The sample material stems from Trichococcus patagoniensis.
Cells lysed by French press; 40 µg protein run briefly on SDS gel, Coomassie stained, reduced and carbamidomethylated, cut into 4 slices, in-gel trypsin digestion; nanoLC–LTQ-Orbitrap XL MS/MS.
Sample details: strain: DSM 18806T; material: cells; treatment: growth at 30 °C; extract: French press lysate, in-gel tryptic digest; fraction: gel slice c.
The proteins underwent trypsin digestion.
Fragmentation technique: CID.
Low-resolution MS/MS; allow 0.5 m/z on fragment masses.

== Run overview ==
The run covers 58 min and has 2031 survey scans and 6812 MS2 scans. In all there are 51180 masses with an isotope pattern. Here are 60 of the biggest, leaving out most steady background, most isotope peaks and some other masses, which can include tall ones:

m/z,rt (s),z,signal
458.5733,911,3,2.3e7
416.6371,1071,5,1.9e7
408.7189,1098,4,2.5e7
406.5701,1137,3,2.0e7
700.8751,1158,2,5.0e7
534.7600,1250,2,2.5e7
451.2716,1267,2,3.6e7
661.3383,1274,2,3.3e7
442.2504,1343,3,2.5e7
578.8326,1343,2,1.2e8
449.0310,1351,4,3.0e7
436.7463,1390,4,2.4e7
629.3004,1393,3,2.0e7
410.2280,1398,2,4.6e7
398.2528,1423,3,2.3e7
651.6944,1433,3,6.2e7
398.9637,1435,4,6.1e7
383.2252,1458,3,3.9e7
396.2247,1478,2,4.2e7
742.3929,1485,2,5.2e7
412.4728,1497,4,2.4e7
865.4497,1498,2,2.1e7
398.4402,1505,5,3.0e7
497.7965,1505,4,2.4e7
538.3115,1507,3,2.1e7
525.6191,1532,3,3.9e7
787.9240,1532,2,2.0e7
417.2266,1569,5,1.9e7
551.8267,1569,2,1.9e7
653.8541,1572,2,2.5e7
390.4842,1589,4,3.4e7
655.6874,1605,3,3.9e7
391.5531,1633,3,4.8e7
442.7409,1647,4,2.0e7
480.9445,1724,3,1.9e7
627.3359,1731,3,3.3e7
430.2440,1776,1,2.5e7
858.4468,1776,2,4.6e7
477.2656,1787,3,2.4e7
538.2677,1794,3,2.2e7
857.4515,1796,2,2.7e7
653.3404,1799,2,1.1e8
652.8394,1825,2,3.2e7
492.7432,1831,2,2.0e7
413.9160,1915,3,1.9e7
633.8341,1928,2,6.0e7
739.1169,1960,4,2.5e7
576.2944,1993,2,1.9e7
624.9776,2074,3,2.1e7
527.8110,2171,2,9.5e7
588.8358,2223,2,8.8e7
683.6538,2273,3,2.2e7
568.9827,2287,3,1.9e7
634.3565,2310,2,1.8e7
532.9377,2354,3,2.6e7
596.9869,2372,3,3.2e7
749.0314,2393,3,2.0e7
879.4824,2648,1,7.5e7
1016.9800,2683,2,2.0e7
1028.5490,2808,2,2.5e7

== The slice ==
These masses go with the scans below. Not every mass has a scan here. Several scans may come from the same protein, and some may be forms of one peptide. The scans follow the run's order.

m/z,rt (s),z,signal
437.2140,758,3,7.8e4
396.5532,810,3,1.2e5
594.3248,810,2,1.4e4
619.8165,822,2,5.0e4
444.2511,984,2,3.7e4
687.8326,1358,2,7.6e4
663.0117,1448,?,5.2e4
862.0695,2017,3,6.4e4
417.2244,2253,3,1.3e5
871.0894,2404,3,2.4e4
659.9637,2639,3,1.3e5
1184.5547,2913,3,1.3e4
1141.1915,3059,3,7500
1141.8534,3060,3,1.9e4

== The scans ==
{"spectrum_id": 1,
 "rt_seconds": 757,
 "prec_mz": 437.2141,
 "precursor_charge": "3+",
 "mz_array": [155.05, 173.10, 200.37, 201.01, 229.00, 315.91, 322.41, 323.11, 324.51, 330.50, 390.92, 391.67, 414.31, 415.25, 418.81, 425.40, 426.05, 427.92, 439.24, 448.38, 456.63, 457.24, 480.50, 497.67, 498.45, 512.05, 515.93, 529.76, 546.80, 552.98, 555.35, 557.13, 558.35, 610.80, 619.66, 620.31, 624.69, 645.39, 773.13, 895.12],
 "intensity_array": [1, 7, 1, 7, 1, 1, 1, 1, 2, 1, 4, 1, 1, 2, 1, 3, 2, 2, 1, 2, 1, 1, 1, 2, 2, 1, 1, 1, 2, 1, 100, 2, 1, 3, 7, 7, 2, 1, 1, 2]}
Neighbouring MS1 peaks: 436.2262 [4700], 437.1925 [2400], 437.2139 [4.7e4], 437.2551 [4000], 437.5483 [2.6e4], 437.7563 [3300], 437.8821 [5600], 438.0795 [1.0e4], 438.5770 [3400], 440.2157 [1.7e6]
Assignments: 390.92 y6^2, 448.38 y7^2, 497.67 y8^2, 555.35 y9^2, 619.66 y10^2, 201.01 b2, 324.51 y5-H2O^2, 610.80 y10-H2O^2, 173.10 a2
ID: AEDVDNEVYKK
Confidence: 99%
From: Lipoprotein (C8U37_11718, A0A2T5IF33)

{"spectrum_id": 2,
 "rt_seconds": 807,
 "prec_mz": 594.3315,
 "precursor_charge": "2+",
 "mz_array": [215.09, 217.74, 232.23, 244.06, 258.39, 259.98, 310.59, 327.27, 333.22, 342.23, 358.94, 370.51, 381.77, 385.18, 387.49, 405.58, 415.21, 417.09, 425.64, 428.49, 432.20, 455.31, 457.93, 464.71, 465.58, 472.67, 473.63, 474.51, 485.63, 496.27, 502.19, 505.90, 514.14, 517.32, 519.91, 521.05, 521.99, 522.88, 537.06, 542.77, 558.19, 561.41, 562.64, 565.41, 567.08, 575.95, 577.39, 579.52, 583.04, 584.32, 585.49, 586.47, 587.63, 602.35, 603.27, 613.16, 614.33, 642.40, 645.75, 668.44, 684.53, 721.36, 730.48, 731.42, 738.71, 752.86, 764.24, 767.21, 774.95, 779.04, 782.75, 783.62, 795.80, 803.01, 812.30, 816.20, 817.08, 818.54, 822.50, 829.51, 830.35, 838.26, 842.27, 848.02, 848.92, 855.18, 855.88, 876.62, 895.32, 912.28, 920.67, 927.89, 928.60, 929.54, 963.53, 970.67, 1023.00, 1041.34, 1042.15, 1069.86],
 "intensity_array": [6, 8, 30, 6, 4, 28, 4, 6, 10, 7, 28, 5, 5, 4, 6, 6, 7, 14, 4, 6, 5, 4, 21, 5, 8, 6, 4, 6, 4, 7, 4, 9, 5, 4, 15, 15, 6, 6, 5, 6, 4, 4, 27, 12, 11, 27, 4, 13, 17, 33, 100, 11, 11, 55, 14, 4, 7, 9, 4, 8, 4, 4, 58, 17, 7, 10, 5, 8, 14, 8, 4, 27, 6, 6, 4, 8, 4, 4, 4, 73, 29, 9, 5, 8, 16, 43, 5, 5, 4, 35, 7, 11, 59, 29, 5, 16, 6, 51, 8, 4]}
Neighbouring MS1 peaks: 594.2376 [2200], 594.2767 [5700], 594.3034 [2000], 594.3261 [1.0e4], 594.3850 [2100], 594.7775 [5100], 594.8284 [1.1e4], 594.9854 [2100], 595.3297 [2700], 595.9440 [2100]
Assignments: 333.22 y3, 602.35 y6, 730.48 y7, 829.51 y8, 928.60 y9, 259.98 b2, 358.94 b3, 457.93 b4, 855.18 b8, 1041.34 b10, 812.30 y8-NH3, 838.26 b8-NH3, 585.49 p-H2O^2, 603.27 y6 M+1, 731.42 y7 M+1, 830.35 y8 M+1, 929.54 y9 M+1, 1042.15 b10 M+1
ID: C[+57.0215]VVVKPGDSVK
Confidence: 99%
From: L-ascorbate 6-phosphate lactonase (C8U37_11529, A0A2T5IGN2)

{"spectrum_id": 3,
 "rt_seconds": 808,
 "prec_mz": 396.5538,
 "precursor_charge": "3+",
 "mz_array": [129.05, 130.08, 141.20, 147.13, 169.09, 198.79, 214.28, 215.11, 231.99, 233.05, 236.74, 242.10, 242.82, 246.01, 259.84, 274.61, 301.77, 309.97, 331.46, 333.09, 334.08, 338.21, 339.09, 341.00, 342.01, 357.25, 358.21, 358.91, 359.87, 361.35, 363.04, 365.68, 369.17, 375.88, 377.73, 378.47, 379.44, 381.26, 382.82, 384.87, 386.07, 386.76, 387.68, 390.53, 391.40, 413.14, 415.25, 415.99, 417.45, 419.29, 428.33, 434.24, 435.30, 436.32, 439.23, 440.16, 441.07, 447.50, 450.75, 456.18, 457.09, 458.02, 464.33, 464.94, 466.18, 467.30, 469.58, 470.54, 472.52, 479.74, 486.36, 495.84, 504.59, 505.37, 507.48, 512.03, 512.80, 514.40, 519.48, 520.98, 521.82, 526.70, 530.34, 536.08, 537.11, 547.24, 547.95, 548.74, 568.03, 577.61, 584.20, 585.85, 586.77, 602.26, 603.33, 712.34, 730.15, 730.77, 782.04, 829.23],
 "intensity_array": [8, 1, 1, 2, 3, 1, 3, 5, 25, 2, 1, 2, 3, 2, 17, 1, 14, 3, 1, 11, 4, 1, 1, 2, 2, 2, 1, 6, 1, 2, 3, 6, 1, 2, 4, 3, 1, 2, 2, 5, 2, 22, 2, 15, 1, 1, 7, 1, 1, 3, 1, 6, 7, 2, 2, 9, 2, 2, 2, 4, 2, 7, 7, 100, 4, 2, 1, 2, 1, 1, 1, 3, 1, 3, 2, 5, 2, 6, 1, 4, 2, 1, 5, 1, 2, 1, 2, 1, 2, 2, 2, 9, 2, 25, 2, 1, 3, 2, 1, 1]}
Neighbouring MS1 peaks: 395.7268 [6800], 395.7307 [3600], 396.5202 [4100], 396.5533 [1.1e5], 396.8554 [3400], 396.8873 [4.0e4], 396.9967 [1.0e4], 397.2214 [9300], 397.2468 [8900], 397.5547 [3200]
The same neutral mass as scan 2, at another charge and at about the same time. Recurring here: scan 2's b2, b3, b4, y3, y6 and y7.
Assignments: 246.01 y2, 333.09 y3, 602.26 y6, 301.77 y6^2, 730.15 y7, 365.68 y7^2, 415.25 y8^2, 464.94 y9^2, 259.84 b2, 358.91 b3, 458.02 b4, 129.05 y1-H2O, 440.16 b4-H2O, 231.99 a2, 390.53 p-H2O^3, 359.87 b3 M+1, 441.07 b4-H2O M+1, 603.33 y6 M+1
ID: C[+57.0215]VVVKPGDSVK
Confidence: 99%
From: L-ascorbate 6-phosphate lactonase (C8U37_11529, A0A2T5IGN2)

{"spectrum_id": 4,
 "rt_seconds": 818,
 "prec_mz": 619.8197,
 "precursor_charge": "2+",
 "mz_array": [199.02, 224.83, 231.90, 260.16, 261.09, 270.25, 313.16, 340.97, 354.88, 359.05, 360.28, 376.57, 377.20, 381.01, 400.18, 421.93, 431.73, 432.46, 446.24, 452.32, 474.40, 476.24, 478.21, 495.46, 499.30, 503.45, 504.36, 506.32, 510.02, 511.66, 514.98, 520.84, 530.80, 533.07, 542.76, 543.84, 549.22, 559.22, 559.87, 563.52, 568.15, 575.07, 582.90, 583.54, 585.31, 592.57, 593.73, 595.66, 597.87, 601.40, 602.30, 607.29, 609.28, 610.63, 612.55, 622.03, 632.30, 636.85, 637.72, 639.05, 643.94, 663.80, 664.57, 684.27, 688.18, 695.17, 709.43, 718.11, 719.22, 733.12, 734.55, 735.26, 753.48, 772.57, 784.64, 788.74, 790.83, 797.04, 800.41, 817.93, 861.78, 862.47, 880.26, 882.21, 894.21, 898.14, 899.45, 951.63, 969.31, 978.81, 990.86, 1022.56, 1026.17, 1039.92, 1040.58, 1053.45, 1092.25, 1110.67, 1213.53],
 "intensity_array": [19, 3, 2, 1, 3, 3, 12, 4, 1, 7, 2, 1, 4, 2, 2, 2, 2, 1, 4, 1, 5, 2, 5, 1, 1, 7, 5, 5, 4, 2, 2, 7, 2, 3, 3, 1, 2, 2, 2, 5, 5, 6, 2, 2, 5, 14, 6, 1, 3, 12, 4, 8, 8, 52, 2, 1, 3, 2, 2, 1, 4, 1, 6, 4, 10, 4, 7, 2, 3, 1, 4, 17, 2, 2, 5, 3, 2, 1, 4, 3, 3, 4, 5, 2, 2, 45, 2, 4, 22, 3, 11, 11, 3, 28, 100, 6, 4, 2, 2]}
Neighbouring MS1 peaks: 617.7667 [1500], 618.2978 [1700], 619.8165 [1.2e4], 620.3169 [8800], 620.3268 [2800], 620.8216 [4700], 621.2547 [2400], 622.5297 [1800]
Assignments: 377.20 y3, 506.32 y4, 607.29 y5, 735.26 y6, 898.14 y7, 969.31 y8, 1040.58 y9, 199.02 b2, 270.25 b3, 632.30 b6, 862.47 b8, 880.26 y7-H2O, 1022.56 y9-H2O, 313.16 a4, 610.63 p-H2O^2
ID: VVAAYQTEETK
Confidence: 99%
From: Lipoprotein (C8U37_11718, A0A2T5IF33)

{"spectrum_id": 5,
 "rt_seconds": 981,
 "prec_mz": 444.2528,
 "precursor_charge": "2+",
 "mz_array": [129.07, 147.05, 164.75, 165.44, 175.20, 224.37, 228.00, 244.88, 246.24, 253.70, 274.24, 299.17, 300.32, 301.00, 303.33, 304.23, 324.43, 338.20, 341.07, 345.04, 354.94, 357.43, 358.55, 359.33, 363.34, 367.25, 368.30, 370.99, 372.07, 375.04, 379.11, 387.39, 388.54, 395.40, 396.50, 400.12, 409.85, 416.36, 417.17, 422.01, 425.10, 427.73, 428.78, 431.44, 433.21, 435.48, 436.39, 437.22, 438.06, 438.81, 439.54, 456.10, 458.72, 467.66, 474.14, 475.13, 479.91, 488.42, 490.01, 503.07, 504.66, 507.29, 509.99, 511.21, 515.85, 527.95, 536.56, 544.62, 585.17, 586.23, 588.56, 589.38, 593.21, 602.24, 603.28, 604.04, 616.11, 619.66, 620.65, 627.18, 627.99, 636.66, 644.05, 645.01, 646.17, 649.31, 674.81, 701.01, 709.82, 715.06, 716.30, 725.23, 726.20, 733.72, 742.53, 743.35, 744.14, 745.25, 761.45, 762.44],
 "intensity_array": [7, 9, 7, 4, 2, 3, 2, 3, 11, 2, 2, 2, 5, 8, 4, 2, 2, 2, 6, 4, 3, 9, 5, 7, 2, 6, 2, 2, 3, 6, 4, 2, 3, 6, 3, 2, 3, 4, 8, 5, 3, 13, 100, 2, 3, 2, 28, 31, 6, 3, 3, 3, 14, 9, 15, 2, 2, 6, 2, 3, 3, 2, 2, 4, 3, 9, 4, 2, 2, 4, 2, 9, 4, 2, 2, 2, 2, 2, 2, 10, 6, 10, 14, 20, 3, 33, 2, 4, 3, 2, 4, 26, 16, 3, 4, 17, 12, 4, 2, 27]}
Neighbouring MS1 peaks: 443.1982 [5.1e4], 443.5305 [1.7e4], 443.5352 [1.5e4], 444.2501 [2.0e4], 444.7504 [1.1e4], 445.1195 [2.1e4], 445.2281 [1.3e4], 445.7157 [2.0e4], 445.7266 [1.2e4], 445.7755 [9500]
Assignments: none
ID: unassigned

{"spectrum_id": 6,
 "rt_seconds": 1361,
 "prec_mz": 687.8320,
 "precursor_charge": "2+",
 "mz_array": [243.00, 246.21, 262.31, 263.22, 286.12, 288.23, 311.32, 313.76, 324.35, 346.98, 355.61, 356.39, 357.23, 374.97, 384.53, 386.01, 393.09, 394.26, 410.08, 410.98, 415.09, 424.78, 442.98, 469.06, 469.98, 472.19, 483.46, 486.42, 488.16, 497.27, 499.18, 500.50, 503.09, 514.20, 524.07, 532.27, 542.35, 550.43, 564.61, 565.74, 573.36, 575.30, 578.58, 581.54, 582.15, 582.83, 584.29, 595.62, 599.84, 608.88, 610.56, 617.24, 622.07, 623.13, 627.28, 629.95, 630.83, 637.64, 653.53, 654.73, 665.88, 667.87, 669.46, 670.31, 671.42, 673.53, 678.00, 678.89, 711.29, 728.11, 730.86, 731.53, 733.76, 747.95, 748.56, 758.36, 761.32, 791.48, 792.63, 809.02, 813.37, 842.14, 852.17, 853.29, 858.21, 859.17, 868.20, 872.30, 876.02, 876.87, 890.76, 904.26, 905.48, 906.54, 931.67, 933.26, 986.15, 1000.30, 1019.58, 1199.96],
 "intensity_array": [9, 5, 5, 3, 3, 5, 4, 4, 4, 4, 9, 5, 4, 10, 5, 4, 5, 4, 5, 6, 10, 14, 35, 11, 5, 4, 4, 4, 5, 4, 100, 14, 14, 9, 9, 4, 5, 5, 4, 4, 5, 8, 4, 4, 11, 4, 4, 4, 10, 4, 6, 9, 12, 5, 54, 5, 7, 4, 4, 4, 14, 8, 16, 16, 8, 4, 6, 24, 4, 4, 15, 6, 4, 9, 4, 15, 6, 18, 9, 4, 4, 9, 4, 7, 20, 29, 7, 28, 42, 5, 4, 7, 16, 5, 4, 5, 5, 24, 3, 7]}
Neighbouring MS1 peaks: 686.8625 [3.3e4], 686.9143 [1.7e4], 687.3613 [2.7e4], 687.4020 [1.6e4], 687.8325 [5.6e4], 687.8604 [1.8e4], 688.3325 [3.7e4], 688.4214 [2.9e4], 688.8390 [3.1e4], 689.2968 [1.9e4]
Assignments: 288.23 y2, 499.18 y4, 627.28 y5, 758.36 y6, 872.30 y7, 1000.30 y8, 374.97 b4, 503.09 b5, 617.24 b6, 747.95 b7, 876.02 b8, 858.21 b8-H2O, 859.17 b8-NH3, 346.98 a4, 678.89 p-H2O^2, 876.87 b8 M+1
ID: MSGVQNMQPNLR
Confidence: 99%
From: L-ascorbate 6-phosphate lactonase (C8U37_11529, A0A2T5IGN2)

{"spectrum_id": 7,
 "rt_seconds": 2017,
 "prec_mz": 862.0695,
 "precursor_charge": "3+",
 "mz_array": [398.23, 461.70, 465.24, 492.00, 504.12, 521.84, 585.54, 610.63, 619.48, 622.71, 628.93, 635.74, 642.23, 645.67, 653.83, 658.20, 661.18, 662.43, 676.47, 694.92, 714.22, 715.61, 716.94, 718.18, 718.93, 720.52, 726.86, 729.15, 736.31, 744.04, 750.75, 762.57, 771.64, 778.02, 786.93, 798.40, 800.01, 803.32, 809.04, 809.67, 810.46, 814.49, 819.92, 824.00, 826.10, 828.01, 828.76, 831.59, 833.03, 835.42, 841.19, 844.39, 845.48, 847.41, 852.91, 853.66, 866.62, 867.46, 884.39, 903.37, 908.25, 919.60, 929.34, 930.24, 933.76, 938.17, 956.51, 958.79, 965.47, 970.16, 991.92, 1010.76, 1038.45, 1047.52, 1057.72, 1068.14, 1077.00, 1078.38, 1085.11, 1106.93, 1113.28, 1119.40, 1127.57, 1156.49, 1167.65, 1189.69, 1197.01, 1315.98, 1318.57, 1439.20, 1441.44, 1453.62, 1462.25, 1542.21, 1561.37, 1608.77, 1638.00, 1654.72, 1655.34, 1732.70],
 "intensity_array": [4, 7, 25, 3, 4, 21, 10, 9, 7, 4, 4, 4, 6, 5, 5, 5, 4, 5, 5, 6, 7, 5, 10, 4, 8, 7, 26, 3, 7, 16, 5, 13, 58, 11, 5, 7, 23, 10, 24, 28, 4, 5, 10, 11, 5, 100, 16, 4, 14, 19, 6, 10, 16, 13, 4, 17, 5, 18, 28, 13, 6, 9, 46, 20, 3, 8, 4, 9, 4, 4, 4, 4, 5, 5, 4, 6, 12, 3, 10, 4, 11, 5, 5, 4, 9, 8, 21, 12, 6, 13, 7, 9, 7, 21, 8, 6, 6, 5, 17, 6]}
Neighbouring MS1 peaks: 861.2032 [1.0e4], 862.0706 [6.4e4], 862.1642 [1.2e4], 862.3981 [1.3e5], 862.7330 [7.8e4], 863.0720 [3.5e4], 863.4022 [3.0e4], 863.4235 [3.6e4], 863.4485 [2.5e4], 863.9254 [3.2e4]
Assignments: 504.12 y5, 929.34 y9, 465.24 y9^2, 1113.28 y11, 729.15 b6, 970.16 b8, 1085.11 b9, 1542.21 b14, 771.64 b14^2, 1655.34 b15, 828.01 b15^2, 933.76 b17^2, 824.00 b7-H2O, 1068.14 b9-NH3, 762.57 b14-H2O^2, 1167.65 b22-H2O^2, 930.24 y9 M+1
ID: YADYSEIQDGDTIAIPNDVTNGGR
Confidence: 90%
From: Lipoprotein (C8U37_11718, A0A2T5IF33)

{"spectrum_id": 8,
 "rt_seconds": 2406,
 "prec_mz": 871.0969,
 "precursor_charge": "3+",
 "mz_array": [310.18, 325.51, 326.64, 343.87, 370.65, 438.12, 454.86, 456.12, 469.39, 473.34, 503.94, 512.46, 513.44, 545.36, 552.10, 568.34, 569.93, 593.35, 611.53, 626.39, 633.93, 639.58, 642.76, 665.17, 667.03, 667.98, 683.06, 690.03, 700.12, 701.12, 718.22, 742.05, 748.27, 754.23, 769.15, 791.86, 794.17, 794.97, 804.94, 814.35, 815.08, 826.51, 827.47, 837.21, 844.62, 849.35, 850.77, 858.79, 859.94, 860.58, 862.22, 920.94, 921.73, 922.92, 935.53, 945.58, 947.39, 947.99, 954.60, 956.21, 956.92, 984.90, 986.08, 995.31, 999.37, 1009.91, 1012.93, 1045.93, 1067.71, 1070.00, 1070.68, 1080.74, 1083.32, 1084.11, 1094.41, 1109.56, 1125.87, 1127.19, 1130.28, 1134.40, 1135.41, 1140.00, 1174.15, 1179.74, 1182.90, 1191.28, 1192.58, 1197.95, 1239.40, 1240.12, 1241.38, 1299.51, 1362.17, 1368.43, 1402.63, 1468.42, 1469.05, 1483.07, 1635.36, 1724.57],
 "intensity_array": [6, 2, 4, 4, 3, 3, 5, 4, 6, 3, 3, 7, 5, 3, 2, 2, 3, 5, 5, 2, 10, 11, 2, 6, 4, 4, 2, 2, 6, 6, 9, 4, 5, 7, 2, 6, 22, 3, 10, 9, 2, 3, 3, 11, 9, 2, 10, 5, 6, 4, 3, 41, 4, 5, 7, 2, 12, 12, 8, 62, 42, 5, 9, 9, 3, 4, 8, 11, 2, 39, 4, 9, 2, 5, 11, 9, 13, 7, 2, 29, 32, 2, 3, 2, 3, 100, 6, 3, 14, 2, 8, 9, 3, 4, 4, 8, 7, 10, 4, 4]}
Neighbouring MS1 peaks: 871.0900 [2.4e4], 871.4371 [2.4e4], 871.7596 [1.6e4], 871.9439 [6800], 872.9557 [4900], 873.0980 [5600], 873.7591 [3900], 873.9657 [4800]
Assignments: 748.27 y6, 814.35 y14^2, 920.94 y16^2, 956.21 y17^2, 1012.93 y18^2, 1070.00 y19^2, 1134.40 y20^2, 1191.28 y21^2, 473.34 b4, 947.39 y17-H2O^2, 1045.93 b19-H2O^2 or b19-NH3^2, 1125.87 y20-H2O^2 or y20-NH3^2
ID: TELENIANVESITFSSKDEELDK
Confidence: 90%
From: Cell division protein FtsX (C8U37_106156, A0A2T5IMH6)

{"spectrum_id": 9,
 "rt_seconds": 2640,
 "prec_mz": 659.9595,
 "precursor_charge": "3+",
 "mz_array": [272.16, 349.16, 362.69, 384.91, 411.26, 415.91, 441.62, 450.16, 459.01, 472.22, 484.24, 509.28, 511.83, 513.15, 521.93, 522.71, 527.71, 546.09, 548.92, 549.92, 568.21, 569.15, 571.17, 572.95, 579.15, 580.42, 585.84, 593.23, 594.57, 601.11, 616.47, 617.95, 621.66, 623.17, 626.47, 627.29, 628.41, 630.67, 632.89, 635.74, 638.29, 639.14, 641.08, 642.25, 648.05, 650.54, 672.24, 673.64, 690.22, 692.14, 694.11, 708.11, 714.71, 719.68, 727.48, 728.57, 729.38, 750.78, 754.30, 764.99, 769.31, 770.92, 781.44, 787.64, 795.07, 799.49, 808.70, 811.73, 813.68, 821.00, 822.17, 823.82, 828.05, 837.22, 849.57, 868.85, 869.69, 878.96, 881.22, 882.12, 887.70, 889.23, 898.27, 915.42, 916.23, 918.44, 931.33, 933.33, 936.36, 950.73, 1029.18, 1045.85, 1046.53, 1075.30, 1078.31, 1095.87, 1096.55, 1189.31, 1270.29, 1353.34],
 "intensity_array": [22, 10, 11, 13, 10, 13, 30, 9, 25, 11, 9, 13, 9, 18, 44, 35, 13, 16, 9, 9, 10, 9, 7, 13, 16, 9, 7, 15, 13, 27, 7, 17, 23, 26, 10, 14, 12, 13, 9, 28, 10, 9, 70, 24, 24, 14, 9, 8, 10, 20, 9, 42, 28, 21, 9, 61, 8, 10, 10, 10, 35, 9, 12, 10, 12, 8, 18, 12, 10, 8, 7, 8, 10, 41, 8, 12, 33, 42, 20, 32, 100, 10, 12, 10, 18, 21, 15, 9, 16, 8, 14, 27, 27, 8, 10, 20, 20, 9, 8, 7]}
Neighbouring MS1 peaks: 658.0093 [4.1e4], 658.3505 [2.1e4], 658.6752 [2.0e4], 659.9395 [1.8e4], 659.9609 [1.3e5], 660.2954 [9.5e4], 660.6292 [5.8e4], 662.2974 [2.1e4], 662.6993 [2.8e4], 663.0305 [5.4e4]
Assignments: 708.11 y6, 411.26 y7^2, 936.36 y8, 1096.55 y9, 548.92 y9^2, 882.12 b8, 441.62 b8^2, 579.15 b10^2, 1270.29 b11, 635.74 b11^2, 728.57 b12^2, 808.70 b13^2, 837.22 b14^2, 887.70 b15^2, 916.23 b16^2, 690.22 y6-H2O, 878.96 b15-H2O^2, 521.93 y5 or b9^2, 769.31 b7 or y13^2
ID: SHESTNILC[+57.0215]DLWC[+57.0215]GTGK
Confidence: 90%
From: L-ascorbate 6-phosphate lactonase (C8U37_11529, A0A2T5IGN2)

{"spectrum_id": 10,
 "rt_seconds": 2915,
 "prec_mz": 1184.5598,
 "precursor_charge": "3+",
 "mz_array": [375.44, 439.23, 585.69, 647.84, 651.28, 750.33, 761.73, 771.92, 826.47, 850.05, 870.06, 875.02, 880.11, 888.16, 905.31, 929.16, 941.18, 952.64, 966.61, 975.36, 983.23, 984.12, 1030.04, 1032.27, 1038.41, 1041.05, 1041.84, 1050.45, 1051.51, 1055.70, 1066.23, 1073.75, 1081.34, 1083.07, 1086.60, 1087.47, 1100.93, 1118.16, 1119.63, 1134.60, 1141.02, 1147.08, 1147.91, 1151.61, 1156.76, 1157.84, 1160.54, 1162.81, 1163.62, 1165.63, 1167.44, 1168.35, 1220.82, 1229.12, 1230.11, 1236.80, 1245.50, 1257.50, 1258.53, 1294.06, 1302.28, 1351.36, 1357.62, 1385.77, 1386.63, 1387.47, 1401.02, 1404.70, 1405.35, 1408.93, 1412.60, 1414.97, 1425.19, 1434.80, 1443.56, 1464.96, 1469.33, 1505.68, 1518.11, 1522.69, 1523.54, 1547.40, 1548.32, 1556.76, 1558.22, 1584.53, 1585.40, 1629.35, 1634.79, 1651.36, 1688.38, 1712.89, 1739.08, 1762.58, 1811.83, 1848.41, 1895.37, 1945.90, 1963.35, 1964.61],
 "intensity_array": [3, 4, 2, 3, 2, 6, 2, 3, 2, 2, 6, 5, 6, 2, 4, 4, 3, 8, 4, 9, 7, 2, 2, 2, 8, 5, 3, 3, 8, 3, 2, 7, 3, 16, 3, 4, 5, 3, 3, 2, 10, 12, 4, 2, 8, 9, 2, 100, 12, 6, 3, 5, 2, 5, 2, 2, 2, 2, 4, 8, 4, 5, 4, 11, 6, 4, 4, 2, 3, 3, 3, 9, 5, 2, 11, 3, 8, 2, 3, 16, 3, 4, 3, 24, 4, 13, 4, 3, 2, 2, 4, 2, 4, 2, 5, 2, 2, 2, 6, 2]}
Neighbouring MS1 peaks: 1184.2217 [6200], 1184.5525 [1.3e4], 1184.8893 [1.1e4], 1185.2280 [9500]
Assignments: 651.28 y5, 750.33 y6, 1385.77 y11, 1522.69 y12, 870.06 y14^2, 1041.05 y17^2, 1147.08 y19^2, 1302.28 y21^2, 1414.97 y23^2, 1443.56 y24^2, 1141.02 y28^3, 439.23 b3, 1257.50 b10, 1469.33 b12, 1584.53 b13, 1811.83 b15, 1083.07 b18^2, 1558.22 b26^2, 1688.38 b28^2, 1386.63 y11 M+1, 1523.54 y12 M+1, 1585.40 b13 M+1
ID: KYM[+15.9949]PEGPQFYPDDQVTDHPEYFVVSEFIR with an M+2 precursor
Confidence: 98%
From: GTPase Era (era, A0A2T5IKB9)

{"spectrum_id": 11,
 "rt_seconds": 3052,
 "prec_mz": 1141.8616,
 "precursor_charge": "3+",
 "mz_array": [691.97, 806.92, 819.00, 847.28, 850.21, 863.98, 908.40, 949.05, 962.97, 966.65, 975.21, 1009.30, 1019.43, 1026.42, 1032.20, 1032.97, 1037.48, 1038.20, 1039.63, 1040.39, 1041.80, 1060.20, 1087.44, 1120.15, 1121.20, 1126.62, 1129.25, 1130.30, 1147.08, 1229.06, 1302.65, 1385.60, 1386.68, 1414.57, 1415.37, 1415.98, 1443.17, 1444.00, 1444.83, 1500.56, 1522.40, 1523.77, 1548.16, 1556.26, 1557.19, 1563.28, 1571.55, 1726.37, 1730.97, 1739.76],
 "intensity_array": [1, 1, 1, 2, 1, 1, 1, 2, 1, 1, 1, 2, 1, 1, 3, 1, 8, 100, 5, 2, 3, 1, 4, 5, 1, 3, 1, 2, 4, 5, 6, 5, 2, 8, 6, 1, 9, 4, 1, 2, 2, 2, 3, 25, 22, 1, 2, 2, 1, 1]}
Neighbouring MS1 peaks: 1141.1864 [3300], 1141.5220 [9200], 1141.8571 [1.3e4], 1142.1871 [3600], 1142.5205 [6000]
Assignments: 1385.60 y11, 1147.08 y19^2, 1229.06 y20^2, 1414.57 y23^2, 1443.17 y24^2, 1556.26 y26^2, 1038.20 y26^3, 1386.68 y11 M+1
ID: YM[+15.9949]PEGPQFYPDDQVTDHPEYFVVSEFIR with an M+2 precursor
Confidence: 75%
Next best: YM[+15.9949]PEGPQFYPDDQ[+0.9840]VTDHPEYFVVSEFIR with an M+1 precursor - 10%
Deamidation and a 13C precursor both add about 1 Da.
From: GTPase Era (era, A0A2T5IKB9)

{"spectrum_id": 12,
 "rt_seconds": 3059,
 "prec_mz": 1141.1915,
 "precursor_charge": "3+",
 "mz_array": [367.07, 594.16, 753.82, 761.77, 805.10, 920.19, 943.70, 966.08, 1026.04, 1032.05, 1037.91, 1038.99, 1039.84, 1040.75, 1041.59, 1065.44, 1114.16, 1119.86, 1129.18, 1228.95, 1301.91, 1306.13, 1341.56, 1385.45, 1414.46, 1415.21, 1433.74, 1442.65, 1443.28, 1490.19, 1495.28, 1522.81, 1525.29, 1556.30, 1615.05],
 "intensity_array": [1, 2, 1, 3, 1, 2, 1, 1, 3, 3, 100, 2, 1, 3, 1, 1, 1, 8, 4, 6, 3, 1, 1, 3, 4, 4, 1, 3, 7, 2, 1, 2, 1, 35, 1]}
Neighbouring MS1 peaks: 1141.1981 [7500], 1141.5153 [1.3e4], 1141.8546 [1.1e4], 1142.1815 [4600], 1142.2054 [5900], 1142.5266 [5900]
Assignments: 1385.45 y11, 761.77 y12^2, 1040.75 y17^2, 1228.95 y20^2, 1301.91 y21^2, 1414.46 y23^2, 1443.28 y24^2, 1556.30 y26^2, 1037.91 y26^3, 1129.18 b9
ID: YM[+15.9949]PEGPQFYPDDQVTDHPEYFVVSEFIR
Confidence: 90%
From: GTPase Era (era, A0A2T5IKB9)

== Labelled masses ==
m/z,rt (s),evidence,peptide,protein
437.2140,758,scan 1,AEDVDNEVYKK,Lipoprotein (A0A2T5IF33)
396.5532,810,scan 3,C[+57.0215]VVVKPGDSVK,L-ascorbate 6-phosphate lactonase (A0A2T5IGN2)
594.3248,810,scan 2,C[+57.0215]VVVKPGDSVK,L-ascorbate 6-phosphate lactonase (A0A2T5IGN2)
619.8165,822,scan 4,VVAAYQTEETK,Lipoprotein (A0A2T5IF33)
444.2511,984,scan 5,no label,-
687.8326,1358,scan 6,MSGVQNMQPNLR,L-ascorbate 6-phosphate lactonase (A0A2T5IGN2)
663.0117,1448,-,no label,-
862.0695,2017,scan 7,YADYSEIQDGDTIAIPNDVTNGGR,Lipoprotein (A0A2T5IF33)
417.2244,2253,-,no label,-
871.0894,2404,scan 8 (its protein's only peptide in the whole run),TELENIANVESITFSSKDEELDK,Cell division protein FtsX (A0A2T5IMH6) (rests on one peptide)
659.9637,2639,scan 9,SHESTNILC[+57.0215]DLWC[+57.0215]GTGK,L-ascorbate 6-phosphate lactonase (A0A2T5IGN2)
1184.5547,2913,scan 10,KYM[+15.9949]PEGPQFYPDDQVTDHPEYFVVSEFIR with an M+2 precursor,era
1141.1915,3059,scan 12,YM[+15.9949]PEGPQFYPDDQVTDHPEYFVVSEFIR,era
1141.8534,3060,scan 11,YM[+15.9949]PEGPQFYPDDQVTDHPEYFVVSEFIR with an M+2 precursor (uncertain),era

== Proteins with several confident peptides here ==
- Scans 1, 4 and 7: 3 peptides of Lipoprotein (C8U37_11718, A0A2T5IF33). These scans cover residues 133-156 and 250-271 of its 287 residues.
- Scans 2, 3, 6 and 9: 3 peptides of L-ascorbate 6-phosphate lactonase (C8U37_11529, A0A2T5IGN2). These scans cover residues 52-68, 85-96 and 161-171 of its 354 residues.
- Scans 10, 11 and 12: 2 peptides of GTPase Era (era, A0A2T5IKB9). These scans cover residues 171-199 of its 303 residues.